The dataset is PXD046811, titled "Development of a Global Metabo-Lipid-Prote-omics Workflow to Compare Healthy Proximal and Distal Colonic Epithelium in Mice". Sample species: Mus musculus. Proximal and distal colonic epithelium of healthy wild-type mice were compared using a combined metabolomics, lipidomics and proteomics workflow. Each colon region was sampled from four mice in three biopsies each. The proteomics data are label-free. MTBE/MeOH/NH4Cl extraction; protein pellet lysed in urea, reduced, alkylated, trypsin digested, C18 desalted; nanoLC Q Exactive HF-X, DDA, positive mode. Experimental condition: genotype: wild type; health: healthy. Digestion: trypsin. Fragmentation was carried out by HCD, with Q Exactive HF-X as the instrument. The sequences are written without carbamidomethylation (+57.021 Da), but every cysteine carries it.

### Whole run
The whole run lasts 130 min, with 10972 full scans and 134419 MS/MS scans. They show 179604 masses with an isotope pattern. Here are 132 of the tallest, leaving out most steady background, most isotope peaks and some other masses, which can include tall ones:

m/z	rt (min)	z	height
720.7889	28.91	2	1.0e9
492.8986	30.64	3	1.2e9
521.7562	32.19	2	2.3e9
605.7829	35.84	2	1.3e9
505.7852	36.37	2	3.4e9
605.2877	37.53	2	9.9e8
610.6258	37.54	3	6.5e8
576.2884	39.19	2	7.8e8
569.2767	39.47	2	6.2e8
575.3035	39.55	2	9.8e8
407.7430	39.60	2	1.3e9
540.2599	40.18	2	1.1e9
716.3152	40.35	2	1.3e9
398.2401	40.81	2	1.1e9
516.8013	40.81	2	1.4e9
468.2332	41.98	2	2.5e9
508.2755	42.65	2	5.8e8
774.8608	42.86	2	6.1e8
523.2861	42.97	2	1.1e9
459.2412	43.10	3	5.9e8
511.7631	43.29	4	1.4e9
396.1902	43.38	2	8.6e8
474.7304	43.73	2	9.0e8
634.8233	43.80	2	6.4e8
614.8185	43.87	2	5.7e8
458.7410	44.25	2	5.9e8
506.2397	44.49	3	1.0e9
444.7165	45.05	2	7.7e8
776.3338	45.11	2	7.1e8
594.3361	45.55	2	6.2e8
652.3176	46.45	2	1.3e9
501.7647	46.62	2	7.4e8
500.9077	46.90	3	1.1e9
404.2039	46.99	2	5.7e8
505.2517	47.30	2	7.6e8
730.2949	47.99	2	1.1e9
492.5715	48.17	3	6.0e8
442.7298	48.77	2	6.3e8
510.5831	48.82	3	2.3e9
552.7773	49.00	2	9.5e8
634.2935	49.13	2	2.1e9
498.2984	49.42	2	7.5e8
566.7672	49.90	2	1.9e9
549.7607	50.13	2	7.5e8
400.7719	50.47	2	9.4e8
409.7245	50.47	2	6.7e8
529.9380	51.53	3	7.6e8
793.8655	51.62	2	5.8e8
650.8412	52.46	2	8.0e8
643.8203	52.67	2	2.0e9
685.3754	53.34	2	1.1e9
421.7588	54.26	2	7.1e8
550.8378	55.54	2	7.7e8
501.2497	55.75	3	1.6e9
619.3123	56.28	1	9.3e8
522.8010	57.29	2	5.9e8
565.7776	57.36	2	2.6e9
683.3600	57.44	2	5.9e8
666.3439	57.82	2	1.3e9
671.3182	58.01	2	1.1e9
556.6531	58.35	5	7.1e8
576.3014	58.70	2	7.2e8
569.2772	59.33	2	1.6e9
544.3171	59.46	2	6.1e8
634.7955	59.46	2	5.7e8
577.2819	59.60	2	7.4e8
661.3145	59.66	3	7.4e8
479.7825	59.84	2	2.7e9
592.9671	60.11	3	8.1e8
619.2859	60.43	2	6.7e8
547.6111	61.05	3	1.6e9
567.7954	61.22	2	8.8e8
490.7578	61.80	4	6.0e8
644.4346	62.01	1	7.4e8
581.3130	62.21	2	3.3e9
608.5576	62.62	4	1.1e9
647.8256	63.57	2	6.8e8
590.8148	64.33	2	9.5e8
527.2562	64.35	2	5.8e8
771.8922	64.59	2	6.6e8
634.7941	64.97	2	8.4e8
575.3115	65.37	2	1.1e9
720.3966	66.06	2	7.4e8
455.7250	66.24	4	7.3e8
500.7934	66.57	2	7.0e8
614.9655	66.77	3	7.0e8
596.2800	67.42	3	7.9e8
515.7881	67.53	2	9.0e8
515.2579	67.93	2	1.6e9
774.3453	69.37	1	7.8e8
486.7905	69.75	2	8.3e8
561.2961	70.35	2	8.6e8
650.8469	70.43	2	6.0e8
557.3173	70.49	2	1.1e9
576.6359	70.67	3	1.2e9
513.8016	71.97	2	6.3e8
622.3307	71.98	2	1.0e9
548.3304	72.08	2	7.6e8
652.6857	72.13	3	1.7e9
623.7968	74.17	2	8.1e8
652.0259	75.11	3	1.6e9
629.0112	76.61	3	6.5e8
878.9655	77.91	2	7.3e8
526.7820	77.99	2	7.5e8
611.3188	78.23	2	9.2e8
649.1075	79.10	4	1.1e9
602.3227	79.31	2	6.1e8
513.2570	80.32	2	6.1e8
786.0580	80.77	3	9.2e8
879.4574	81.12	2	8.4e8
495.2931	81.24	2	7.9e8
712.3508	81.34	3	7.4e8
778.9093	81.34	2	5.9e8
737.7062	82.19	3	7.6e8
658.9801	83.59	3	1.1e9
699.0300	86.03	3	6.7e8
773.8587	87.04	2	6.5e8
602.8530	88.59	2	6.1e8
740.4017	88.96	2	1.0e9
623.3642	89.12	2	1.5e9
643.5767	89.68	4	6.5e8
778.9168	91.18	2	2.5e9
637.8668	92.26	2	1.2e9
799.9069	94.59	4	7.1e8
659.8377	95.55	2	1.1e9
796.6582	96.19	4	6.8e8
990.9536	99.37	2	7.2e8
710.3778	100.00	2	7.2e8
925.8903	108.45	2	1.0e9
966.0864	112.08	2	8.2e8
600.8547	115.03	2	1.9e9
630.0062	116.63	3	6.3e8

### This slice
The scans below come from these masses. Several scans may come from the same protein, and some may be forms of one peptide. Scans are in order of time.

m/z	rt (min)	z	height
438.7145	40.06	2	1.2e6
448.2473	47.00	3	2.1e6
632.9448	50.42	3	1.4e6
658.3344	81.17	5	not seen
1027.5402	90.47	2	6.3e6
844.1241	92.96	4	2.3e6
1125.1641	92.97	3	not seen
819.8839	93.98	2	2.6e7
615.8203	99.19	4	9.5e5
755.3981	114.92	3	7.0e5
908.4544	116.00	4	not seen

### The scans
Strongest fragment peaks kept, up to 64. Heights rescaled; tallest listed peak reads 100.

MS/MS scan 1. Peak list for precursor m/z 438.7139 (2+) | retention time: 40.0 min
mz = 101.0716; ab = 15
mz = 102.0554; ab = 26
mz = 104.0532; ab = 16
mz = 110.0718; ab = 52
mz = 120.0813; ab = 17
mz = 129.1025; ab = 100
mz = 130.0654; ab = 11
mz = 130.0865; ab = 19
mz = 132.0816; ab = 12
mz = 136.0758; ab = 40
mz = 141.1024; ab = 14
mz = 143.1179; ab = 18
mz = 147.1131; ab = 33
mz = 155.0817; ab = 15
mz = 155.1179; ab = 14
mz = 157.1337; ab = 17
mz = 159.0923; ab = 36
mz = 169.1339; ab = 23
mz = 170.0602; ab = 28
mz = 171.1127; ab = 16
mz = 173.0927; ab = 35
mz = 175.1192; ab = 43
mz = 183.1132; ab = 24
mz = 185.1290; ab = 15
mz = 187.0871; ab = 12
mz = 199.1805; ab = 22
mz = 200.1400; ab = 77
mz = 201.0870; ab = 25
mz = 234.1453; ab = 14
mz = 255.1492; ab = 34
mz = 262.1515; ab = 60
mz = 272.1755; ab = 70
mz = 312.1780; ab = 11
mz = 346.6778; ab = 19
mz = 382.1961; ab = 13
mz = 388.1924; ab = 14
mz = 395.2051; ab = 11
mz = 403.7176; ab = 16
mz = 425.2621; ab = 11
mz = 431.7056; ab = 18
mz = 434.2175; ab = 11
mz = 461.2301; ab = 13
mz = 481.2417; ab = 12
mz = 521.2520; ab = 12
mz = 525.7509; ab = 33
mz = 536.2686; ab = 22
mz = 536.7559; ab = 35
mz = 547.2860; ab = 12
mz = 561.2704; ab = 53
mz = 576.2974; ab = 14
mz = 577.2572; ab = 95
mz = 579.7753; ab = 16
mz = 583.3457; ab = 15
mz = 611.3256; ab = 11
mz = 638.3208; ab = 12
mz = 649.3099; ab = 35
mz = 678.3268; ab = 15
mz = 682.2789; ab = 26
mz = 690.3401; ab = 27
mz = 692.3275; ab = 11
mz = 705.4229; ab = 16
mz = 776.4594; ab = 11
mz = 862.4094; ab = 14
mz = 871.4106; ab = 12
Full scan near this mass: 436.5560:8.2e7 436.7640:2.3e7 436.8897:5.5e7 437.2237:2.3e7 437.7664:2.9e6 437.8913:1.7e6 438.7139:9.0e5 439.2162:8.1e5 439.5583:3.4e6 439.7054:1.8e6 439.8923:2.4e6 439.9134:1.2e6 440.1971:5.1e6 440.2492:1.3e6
Peptide matches:
1. WIAEDSR (very strong)
Protein: EKC/KEOPS complex subunit Lage3 (Lage3, Q9CR70)
Annotated peaks:
m/z 102.0554: immonium E
m/z 159.0923: immonium W
m/z 175.1192: y1
m/z 262.1515: y2
m/z 272.1755: a2
m/z 577.2572: y5
m/z 690.3401: y6

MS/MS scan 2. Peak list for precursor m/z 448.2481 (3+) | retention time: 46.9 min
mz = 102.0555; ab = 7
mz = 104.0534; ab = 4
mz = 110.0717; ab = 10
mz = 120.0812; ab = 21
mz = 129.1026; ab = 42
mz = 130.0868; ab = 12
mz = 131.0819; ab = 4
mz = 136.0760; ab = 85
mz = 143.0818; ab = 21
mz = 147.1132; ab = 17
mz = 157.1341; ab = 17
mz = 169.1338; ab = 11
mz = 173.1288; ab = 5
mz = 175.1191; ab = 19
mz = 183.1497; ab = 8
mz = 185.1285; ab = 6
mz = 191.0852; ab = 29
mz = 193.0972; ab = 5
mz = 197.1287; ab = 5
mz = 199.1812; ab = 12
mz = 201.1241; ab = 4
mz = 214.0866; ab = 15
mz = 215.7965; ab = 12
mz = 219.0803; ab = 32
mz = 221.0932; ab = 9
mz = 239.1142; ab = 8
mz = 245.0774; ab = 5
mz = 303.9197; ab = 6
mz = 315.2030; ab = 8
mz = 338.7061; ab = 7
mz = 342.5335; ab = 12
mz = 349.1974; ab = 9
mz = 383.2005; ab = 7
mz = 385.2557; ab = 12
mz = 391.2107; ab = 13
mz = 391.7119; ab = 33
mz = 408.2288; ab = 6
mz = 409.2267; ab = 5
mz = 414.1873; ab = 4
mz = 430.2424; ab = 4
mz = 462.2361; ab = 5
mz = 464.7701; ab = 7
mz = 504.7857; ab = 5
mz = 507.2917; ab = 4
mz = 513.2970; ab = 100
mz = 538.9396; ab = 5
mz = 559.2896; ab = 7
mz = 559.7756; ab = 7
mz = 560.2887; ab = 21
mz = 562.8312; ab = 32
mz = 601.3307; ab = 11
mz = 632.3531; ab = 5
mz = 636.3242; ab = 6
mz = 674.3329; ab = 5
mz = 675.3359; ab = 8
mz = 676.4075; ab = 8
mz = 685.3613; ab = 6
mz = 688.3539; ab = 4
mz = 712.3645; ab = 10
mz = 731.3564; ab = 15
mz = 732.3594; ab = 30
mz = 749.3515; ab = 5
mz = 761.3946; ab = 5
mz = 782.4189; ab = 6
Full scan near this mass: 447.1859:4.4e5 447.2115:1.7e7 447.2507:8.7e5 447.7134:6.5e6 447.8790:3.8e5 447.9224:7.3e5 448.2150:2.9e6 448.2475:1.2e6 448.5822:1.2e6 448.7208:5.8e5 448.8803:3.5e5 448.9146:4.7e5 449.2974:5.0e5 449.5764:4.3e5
Peptide matches:
1. SMVPLTQRPGTR (strong)
Protein: EKC/KEOPS complex subunit Lage3 (Lage3, Q9CR70)
Annotated peaks:
m/z 104.0534: immonium M
m/z 175.1191: y1
m/z 191.0852: a2
m/z 219.0803: b2
m/z 342.5335: y9³⁺
m/z 408.2288: y7²⁺
m/z 430.2424: y4
m/z 464.7701: y8²⁺
m/z 504.7857: y9-NH3²⁺
m/z 513.2970: y9²⁺
m/z 562.8312: y10²⁺

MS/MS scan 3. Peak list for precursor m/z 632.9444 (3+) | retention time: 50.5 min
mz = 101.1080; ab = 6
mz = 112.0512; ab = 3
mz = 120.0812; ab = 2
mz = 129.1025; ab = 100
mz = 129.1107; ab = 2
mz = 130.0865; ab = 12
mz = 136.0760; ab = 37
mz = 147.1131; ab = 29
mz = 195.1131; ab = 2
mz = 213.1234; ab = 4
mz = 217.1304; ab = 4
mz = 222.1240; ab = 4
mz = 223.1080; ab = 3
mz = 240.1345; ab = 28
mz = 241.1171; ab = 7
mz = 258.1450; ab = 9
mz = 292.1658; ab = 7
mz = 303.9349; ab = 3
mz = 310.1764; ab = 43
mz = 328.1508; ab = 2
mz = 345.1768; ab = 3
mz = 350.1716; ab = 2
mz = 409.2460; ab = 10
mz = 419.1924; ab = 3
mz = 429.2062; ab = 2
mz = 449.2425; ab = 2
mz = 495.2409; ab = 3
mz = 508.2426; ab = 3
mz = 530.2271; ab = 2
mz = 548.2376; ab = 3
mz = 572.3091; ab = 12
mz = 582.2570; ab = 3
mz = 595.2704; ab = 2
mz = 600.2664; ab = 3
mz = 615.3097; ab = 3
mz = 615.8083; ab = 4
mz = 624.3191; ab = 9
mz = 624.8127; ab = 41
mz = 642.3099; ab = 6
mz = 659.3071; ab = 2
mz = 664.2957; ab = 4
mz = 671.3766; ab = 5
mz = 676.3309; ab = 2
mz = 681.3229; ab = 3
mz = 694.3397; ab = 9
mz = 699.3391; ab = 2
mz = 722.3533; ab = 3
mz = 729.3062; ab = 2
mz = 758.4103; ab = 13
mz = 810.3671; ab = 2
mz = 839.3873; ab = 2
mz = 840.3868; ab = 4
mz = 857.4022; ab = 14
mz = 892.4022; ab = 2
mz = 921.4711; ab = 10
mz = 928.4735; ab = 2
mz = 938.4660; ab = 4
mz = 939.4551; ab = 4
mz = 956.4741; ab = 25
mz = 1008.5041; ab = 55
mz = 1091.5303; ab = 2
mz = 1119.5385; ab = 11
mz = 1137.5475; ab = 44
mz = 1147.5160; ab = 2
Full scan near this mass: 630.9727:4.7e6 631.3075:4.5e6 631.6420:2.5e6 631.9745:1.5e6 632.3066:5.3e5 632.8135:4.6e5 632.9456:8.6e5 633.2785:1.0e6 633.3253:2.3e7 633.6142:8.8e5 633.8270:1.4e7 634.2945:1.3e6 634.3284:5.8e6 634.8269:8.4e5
Peptide matches:
1. KYQEDPEDSYFSSSSK (strong)
Protein: ADP-ribosylation factor GTPase-activating protein 3 (Arfgap3, Q9D8S3)
Annotated peaks:
m/z 101.1080: a1
m/z 120.0812: immonium F
m/z 129.1025: y1-H2O
m/z 130.0865: y1-NH3
m/z 136.0760: immonium Y
m/z 147.1131: y1
m/z 292.1658: b2
m/z 495.2409: y5
m/z 642.3099: y6
m/z 664.2957: b5
m/z 892.4022: y8
Further peaks fit a co-eluting peptide: KESYSVYVYK, charge 2, m/z 633.32; its peaks: b2 258.1450, y2 310.1764, b3 345.1768, y3 409.2460, b4 508.2426, y4 572.3091, b5 595.2704, y5 671.3766, b6 694.3397, y6 758.4103, b7 857.4022, y7 921.4711, b8 956.4741, y8 1008.5041, b9 1119.5385, y9 1137.5475

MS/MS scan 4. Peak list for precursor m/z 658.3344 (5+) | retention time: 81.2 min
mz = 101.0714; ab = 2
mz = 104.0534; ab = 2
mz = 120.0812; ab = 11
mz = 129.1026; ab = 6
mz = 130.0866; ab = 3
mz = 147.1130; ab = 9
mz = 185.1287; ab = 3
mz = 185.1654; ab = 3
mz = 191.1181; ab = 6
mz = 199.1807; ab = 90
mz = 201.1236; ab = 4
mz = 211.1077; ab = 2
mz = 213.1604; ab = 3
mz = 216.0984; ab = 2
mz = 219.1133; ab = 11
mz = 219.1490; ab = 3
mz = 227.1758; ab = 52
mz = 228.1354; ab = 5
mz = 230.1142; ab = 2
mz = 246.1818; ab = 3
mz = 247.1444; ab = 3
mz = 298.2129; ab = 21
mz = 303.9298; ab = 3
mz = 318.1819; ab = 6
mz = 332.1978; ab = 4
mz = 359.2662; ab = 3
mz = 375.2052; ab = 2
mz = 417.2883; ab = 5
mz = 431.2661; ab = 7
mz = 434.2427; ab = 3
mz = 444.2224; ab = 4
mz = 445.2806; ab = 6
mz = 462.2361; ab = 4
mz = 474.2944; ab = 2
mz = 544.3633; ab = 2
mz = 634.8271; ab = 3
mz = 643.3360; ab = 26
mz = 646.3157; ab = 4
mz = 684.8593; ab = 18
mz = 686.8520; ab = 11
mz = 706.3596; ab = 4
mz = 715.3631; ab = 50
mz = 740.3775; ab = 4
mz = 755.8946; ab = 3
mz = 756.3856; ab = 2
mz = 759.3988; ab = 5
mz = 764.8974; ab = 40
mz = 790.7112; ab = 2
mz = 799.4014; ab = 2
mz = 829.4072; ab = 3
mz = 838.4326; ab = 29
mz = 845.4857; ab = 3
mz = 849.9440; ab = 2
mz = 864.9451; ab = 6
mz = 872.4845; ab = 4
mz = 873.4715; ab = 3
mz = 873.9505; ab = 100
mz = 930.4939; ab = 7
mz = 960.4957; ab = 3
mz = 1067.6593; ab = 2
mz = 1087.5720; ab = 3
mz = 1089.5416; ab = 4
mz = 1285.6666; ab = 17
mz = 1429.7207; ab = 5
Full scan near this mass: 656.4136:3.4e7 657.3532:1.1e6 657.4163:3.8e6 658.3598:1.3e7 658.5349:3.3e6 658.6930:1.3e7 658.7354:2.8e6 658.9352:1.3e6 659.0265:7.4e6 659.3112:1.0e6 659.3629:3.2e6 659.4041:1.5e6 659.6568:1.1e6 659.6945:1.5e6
Peptide matches:
1. LNSEGKLEQTVSMATTTQPMTQHLHITYK (weak)
Protein: Peroxynitrite isomerase THAP4 (Thap4, Q6P3Z3), if the peptide is right
Annotated peaks:
m/z 101.0714: immonium Q
m/z 104.0534: immonium M
m/z 129.1026: y1-H2O
m/z 130.0866: y1-NH3
m/z 147.1130: y1
m/z 211.1077: b2-NH3
m/z 228.1354: b2
m/z 634.8271: b12-H2O²⁺
m/z 684.8593: y11²⁺
m/z 740.3775: y12-NH3²⁺
m/z 799.4014: y13²⁺
m/z 849.9440: y14²⁺

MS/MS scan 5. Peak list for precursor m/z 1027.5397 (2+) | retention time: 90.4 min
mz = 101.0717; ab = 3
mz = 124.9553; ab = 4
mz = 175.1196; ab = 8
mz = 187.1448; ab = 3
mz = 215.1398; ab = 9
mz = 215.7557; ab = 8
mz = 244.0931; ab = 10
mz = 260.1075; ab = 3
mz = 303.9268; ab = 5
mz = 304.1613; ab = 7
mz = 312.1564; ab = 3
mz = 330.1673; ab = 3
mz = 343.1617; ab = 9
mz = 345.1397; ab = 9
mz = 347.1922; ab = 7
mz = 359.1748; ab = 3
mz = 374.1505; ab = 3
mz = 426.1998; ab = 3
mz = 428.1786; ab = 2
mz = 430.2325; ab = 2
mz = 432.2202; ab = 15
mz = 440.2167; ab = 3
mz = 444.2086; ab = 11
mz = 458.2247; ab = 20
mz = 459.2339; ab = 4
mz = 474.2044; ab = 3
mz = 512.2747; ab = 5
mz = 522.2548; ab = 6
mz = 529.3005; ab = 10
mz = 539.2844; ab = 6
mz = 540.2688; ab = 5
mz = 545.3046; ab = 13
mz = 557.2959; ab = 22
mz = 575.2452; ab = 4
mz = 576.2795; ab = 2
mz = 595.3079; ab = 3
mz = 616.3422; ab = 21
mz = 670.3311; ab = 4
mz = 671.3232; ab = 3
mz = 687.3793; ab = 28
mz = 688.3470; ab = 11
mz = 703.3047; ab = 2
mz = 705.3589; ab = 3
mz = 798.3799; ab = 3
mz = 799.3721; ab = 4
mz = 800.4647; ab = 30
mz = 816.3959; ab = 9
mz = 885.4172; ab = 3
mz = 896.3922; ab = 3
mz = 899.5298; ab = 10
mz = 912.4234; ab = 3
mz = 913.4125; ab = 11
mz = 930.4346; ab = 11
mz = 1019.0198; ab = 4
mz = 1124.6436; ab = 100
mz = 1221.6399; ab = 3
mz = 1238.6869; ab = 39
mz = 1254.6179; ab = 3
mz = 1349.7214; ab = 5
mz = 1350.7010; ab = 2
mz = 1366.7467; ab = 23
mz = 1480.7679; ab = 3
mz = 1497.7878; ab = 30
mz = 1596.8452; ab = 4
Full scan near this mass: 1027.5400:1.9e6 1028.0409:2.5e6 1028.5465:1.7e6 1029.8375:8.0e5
Peptide matches:
1. LTDQVMQNPQVLAALQER (very strong)
Protein: Nucleosome assembly protein 1-like 4 (Nap1l4, Q78ZA7)
Annotated peaks:
m/z 101.0717: immonium Q
m/z 175.1196: y1
m/z 187.1448: a2
m/z 215.1398: b2
m/z 244.0931: internal DQ
m/z 260.1075: internal MQ
m/z 304.1613: y2
m/z 312.1564: b3-H2O
m/z 330.1673: b3
m/z 343.1617: internal DQV
m/z 345.1397: internal TDQ
m/z 359.1748: internal QVM
m/z 374.1505: internal MQN
m/z 430.2325: a4
m/z 432.2202: y3
m/z 440.2167: b4-H2O
m/z 444.2086: internal TDQV
m/z 458.2247: b4
m/z 474.2044: internal DQVM
m/z 529.3005: a5
m/z 539.2844: b5-H2O
m/z 540.2688: b5-NH3
m/z 545.3046: y4
m/z 557.2959: b5
m/z 616.3422: y5
m/z 687.3793: y6
m/z 798.3799: b7-H2O
m/z 799.3721: b7-NH3
m/z 800.4647: y7
m/z 816.3959: b7
m/z 899.5298: y8
m/z 912.4234: b8-H2O
m/z 913.4125: b8-NH3
m/z 930.4346: b8
m/z 1019.0198: precursor-NH3²⁺
m/z 1124.6436: y10
m/z 1238.6869: y11
m/z 1254.6179: b11
m/z 1349.7214: y12-NH3
m/z 1366.7467: y12
m/z 1480.7679: y13-NH3
m/z 1497.7878: y13
m/z 1596.8452: y14

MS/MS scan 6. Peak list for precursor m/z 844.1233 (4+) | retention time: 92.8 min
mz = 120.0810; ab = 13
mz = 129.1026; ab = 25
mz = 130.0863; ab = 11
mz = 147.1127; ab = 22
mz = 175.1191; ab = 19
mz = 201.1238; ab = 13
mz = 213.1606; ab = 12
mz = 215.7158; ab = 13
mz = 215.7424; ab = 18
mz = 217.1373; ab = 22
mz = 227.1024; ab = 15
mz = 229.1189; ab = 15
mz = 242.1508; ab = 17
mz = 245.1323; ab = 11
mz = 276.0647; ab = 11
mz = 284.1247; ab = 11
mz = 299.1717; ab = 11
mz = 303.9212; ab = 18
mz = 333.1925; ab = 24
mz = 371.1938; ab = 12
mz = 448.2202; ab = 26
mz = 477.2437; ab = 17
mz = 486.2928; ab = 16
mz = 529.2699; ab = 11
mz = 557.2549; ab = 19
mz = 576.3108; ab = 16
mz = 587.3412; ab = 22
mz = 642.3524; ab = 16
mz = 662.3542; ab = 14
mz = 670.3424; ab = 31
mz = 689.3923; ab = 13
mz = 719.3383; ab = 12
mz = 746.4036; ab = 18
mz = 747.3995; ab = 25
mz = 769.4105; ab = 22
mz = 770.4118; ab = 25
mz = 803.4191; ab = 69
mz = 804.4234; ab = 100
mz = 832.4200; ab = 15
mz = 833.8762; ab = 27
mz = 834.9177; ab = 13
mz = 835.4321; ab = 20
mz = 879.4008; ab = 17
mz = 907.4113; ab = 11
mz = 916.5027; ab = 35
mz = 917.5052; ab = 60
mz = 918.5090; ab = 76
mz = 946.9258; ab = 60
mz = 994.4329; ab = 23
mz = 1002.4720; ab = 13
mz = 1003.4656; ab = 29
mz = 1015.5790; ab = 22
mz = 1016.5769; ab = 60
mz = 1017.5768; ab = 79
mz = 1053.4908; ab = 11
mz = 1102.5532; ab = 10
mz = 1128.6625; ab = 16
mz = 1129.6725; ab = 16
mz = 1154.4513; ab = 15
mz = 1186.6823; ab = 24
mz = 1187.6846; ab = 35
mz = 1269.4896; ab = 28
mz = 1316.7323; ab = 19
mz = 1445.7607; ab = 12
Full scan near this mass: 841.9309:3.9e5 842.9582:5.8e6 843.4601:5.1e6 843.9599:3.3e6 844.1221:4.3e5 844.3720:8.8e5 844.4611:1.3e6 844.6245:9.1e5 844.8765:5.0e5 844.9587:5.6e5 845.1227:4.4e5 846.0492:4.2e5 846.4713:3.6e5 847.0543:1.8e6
Peptide matches:
1. MKSEPDKADPFSFEGPEIVDCDGCTIDWK (strong)
Protein: Nucleosome assembly protein 1-like 4 (Nap1l4, Q78ZA7)
Annotated peaks:
m/z 120.0810: immonium F
m/z 129.1026: y1-H2O
m/z 130.0863: y1-NH3
m/z 147.1127: y1
m/z 284.1247: internal ADP
m/z 333.1925: y2
m/z 448.2202: y3
m/z 662.3542: y5
m/z 833.8762: b15²⁺
m/z 879.4008: y7
m/z 946.9258: b17²⁺
m/z 994.4329: y8
m/z 1003.4656: b18²⁺
m/z 1154.4513: y9
m/z 1269.4896: y10

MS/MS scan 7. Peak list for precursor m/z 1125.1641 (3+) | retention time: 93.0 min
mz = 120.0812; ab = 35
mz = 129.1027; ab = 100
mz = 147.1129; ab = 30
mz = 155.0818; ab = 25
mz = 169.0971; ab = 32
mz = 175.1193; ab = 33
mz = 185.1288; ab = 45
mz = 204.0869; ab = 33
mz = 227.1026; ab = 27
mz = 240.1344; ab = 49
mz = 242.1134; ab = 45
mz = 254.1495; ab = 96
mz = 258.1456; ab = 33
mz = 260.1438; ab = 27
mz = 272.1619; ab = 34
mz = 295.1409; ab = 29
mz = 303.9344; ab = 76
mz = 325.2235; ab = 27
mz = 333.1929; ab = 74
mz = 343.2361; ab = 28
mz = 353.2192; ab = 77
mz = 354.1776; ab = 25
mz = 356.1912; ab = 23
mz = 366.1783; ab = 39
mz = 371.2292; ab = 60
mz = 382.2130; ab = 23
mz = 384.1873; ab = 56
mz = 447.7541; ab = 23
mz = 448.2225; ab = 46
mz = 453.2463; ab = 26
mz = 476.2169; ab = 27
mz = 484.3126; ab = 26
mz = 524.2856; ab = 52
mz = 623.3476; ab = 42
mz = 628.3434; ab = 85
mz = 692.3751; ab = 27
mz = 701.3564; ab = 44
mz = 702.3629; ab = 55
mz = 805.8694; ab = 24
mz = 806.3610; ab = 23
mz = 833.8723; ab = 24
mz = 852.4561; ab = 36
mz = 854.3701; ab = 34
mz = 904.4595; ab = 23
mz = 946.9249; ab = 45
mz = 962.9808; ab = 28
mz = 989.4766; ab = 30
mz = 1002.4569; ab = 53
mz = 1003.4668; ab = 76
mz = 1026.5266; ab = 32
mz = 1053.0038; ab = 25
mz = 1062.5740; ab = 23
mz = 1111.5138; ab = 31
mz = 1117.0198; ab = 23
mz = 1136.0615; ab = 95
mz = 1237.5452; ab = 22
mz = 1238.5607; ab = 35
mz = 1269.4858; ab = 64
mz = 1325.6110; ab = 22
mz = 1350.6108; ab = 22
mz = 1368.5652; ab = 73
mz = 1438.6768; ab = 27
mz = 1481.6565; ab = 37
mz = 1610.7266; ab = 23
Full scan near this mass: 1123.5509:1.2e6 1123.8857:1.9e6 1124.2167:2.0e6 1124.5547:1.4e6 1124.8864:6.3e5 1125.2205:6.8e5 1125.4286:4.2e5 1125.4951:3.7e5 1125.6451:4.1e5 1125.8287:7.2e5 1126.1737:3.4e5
Same neutral mass as scan 6, at another charge and at about the same time. Shared peaks include scan 6's b15²⁺, b17²⁺, b18²⁺, y1, y2, y3 and y10.
Peptide matches:
1. MKSEPDKADPFSFEGPEIVDCDGCTIDWK (strong)
Protein: Nucleosome assembly protein 1-like 4 (Nap1l4, Q78ZA7)
Annotated peaks:
m/z 120.0812: immonium F
m/z 129.1027: y1-H2O
m/z 147.1129: y1
m/z 260.1438: b2
m/z 333.1929: y2
m/z 448.2225: y3
m/z 476.2169: b4
m/z 833.8723: b15²⁺
m/z 854.3701: y14²⁺
m/z 946.9249: b17²⁺
m/z 1002.4569: b9
m/z 1003.4668: b18²⁺
m/z 1053.0038: b19²⁺
m/z 1269.4858: y10
m/z 1368.5652: y11
m/z 1481.6565: y12

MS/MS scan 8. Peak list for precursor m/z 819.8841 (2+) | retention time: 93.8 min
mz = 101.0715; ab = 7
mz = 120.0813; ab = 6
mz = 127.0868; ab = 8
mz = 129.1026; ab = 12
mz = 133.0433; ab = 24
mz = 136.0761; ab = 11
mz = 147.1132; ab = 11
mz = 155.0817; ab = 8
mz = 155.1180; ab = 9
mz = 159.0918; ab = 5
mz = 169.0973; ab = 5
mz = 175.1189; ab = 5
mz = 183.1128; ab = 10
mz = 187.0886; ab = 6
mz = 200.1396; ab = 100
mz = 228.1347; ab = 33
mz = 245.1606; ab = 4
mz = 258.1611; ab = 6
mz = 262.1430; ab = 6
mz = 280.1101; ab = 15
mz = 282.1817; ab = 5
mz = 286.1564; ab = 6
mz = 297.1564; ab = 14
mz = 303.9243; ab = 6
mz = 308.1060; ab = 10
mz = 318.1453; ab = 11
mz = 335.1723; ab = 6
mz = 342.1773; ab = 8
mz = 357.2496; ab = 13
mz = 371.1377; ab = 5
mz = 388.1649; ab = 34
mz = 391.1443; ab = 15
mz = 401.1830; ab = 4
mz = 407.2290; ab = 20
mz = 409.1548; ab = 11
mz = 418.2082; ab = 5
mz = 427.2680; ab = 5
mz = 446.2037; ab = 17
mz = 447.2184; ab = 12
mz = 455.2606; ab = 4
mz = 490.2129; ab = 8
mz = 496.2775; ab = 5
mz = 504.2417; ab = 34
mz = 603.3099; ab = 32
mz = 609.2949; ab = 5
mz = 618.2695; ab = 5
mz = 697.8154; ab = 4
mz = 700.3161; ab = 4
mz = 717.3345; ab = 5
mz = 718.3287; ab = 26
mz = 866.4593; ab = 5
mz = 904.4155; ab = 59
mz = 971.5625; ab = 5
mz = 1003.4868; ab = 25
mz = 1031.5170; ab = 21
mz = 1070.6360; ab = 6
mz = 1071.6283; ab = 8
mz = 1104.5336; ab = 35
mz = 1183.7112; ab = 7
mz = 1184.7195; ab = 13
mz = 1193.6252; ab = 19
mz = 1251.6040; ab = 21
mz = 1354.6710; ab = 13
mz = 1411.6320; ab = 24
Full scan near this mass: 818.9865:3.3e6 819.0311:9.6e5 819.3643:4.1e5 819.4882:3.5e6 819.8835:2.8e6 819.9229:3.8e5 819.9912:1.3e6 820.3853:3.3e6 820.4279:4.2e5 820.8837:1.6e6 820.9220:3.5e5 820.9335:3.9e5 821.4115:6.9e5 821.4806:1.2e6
Peptide matches:
1. NICFTVWDVGGQDK (very strong)
Protein: ADP-ribosylation factor 5 (Arf5, P84084) (or a close relative)
Annotated peaks:
m/z 101.0715: immonium Q
m/z 120.0813: immonium F
m/z 129.1026: y1-H2O
m/z 133.0433: immonium C(cam)
m/z 147.1132: y1
m/z 159.0918: immonium W
m/z 200.1396: a2
m/z 228.1347: b2
m/z 258.1611: internal VW-CO
m/z 262.1430: y2
m/z 280.1101: internal CF-CO
m/z 286.1564: internal VW
m/z 308.1060: internal CF
m/z 342.1773: internal VGGQ
m/z 371.1377: b3-NH3
m/z 388.1649: b3
m/z 391.1443: internal CFT-H2O
m/z 401.1830: internal VWD
m/z 409.1548: internal CFT
m/z 447.2184: y4
m/z 504.2417: y5
m/z 603.3099: y6
m/z 618.2695: b5-H2O
m/z 717.3345: b6-H2O
m/z 904.4155: y8
m/z 1003.4868: y9
m/z 1104.5336: y10
m/z 1251.6040: y11
m/z 1411.6320: y12

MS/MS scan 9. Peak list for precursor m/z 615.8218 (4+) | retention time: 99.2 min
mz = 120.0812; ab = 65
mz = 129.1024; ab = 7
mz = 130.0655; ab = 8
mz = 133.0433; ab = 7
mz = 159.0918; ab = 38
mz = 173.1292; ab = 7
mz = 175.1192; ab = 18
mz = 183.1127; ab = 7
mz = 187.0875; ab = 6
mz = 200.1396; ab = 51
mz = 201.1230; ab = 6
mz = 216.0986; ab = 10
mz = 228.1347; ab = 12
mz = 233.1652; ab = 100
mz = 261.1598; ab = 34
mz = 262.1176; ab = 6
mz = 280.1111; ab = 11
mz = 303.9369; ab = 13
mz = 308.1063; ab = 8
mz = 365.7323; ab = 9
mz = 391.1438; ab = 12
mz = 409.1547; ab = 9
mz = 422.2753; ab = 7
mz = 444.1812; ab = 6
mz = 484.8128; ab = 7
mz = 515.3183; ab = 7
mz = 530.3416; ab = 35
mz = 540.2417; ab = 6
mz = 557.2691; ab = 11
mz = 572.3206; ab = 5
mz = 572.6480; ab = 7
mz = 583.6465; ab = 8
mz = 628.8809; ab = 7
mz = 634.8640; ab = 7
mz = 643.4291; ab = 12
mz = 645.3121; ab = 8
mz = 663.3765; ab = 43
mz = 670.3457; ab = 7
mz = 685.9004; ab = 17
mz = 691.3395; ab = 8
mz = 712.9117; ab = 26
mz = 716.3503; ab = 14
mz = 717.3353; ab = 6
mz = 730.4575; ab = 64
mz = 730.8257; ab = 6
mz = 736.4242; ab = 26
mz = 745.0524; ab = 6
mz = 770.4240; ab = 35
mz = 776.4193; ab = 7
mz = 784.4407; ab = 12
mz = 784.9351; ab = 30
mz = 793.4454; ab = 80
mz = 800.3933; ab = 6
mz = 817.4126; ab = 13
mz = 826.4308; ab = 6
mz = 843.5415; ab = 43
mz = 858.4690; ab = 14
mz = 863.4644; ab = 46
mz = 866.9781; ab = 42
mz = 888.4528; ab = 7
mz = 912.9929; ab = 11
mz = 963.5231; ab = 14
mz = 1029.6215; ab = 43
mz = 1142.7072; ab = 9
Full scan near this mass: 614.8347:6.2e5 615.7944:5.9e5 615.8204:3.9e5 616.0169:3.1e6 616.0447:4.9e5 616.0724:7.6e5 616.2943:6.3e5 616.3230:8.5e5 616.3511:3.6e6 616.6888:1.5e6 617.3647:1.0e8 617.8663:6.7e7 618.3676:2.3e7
Peptide matches:
1. NICFTVWDVGGQDKIRPLWR (very strong)
Protein: ADP-ribosylation factor 5 (Arf5, P84084) (or a close relative)
Annotated peaks:
m/z 120.0812: immonium F
m/z 133.0433: immonium C(cam)
m/z 159.0918: immonium W
m/z 175.1192: y1
m/z 200.1396: a2
m/z 228.1347: b2
m/z 391.1438: internal CFT-H2O
m/z 409.1547: internal CFT
m/z 484.8128: y7²⁺
m/z 634.8640: y10²⁺
m/z 663.3765: y11²⁺
m/z 712.9117: y12²⁺
m/z 717.3353: b6-H2O
m/z 745.0524: y18³⁺
m/z 770.4240: y13²⁺
m/z 863.4644: y14²⁺
m/z 912.9929: y15²⁺
m/z 963.5231: y16²⁺
Further peaks fit a co-eluting peptide: IFNTNNLWISLGAVKR, charge 3, m/z 616.02; its peaks: b2 261.1598, y5 530.3416, y6 643.4291, y7 730.4575, y8 843.5415, y9 1029.6215, y10 1142.7072

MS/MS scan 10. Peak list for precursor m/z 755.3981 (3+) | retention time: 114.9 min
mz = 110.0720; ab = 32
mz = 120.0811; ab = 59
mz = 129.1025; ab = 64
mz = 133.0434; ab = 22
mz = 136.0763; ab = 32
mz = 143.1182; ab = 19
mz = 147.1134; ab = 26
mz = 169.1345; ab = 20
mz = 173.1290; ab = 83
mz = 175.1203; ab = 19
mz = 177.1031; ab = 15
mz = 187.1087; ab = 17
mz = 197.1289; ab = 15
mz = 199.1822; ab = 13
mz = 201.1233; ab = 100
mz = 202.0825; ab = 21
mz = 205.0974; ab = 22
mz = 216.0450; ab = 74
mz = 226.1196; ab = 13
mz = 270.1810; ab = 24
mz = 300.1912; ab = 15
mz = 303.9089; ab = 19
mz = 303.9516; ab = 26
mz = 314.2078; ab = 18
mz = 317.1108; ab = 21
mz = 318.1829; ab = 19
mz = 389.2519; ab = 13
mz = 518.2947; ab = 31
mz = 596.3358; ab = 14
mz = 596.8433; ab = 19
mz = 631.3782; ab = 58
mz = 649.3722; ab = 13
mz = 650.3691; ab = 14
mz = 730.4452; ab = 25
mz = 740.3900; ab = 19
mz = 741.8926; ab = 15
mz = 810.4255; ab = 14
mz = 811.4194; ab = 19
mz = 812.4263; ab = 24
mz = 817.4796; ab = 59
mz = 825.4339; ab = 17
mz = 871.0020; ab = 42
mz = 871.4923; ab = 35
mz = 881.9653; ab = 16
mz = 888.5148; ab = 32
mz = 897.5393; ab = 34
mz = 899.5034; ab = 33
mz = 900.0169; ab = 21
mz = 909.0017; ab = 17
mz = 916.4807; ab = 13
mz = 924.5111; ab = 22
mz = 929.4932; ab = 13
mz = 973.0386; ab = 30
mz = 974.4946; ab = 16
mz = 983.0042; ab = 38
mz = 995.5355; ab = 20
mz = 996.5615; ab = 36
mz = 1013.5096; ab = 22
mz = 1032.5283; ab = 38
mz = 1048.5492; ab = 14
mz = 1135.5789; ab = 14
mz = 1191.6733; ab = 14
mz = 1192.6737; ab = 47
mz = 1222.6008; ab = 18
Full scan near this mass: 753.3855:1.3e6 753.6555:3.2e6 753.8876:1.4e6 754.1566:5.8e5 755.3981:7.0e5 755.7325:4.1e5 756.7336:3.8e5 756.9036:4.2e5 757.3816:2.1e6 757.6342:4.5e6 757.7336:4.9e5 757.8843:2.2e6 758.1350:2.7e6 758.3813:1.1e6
Peptide matches:
1. SLVSDIGKELSSCASVLELTR (very strong)
Protein: Pseudouridylate synthase TRUB1 (Trub1, Q8C0D0)
Annotated peaks:
m/z 133.0434: immonium C(cam)
m/z 173.1290: a2
m/z 175.1203: y1
m/z 201.1233: b2
m/z 300.1912: b3
m/z 389.2519: y3
m/z 518.2947: y4
m/z 631.3782: y5
m/z 730.4452: y6
m/z 817.4796: y7
m/z 825.4339: y15²⁺
m/z 871.4923: y8-NH3
m/z 881.9653: y16²⁺
m/z 888.5148: y8
m/z 929.4932: b9
m/z 974.4946: y18-NH3²⁺
m/z 983.0042: y18²⁺
m/z 1032.5283: y19²⁺
m/z 1048.5492: y9
m/z 1135.5789: y10
m/z 1222.6008: y11

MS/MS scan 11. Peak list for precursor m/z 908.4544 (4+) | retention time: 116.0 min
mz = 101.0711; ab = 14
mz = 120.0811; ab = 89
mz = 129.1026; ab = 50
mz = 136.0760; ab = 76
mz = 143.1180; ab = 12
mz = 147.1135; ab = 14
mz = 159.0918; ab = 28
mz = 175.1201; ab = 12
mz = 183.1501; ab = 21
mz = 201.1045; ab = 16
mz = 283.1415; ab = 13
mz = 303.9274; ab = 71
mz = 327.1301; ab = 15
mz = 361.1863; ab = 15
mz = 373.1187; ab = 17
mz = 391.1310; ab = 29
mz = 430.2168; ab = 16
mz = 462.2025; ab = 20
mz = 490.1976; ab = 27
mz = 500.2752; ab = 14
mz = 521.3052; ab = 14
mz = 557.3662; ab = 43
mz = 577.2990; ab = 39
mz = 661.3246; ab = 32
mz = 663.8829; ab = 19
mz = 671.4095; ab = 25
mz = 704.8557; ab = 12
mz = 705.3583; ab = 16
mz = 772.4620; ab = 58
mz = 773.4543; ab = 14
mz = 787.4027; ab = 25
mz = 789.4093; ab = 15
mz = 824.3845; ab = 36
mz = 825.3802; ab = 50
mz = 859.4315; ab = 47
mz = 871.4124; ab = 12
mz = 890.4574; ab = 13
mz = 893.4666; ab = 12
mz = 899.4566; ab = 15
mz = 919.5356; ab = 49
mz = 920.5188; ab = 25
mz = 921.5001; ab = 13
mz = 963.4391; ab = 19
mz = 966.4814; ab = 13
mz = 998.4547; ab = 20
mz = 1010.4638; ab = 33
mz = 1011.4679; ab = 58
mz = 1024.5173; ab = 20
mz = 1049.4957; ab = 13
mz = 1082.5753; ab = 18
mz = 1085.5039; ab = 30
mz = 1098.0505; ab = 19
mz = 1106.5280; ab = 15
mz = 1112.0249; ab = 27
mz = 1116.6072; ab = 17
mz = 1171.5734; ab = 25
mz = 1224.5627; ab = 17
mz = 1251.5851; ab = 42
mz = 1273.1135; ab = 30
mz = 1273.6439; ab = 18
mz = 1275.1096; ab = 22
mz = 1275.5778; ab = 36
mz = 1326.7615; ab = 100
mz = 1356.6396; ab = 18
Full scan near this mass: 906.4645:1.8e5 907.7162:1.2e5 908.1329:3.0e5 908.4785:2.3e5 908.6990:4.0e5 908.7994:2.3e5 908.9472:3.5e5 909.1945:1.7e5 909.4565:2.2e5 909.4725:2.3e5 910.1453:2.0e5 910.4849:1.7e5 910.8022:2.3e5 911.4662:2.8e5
Peptide matches:
1. VKFSDPGQPMSFVLEFHFEPNDYFTNPVLTK (strong)
Protein: Nucleosome assembly protein 1-like 4 (Nap1l4, Q78ZA7)
Annotated peaks:
m/z 101.0711: immonium Q
m/z 120.0811: immonium F
m/z 129.1026: y1-H2O
m/z 136.0760: immonium Y
m/z 147.1135: y1
m/z 283.1415: internal PGQ
m/z 327.1301: internal PND
m/z 430.2168: b8²⁺
m/z 490.1976: internal PNDY
m/z 557.3662: y5
m/z 577.2990: b5
m/z 661.3246: b12²⁺
m/z 671.4095: y6
m/z 704.8557: y12²⁺
m/z 705.3583: y12²⁺ 13C
m/z 772.4620: y7
m/z 859.4315: b8
m/z 919.5356: y8
m/z 1049.4957: y17²⁺
m/z 1082.5753: y9
m/z 1112.0249: b19²⁺
m/z 1275.1096: b22²⁺
m/z 1356.6396: b23²⁺

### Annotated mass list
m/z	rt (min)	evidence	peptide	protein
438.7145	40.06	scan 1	WIAEDSR	Lage3
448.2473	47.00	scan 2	SMVPLTQRPGTR	Lage3
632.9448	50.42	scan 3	KYQEDPEDSYFSSSSK	Arfgap3
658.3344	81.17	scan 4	LNSEGKLEQTVSMATTTQPMTQHLHITYK (uncertain)	Thap4, if the peptide is right
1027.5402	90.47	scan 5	LTDQVMQNPQVLAALQER	Nap1l4
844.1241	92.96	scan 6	MKSEPDKADPFSFEGPEIVDCDGCTIDWK	Nap1l4
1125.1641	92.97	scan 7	MKSEPDKADPFSFEGPEIVDCDGCTIDWK	Nap1l4
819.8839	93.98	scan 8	NICFTVWDVGGQDK	Arf5 (or a close relative)
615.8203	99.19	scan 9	NICFTVWDVGGQDKIRPLWR	Arf5 (or a close relative)
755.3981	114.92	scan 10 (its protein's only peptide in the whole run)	SLVSDIGKELSSCASVLELTR	Trub1 (rests on one peptide)
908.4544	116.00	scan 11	VKFSDPGQPMSFVLEFHFEPNDYFTNPVLTK	Nap1l4

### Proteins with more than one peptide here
- Scans 1 and 2: 2 peptides of EKC/KEOPS complex subunit Lage3 (Lage3, Q9CR70). These scans cover residues 53-64 and 113-119 of its 148 residues.
- Scans 5, 6, 7 and 11: 3 peptides of Nucleosome assembly protein 1-like 4 (Nap1l4, Q78ZA7). These scans cover residues 27-44, 193-223 and 227-255 of its 375 residues.
- Scans 8 and 9: 2 peptides of ADP-ribosylation factor 5 (Arf5, P84084). These scans cover residues 60-79 of its 180 residues. Each could also come from a close relative.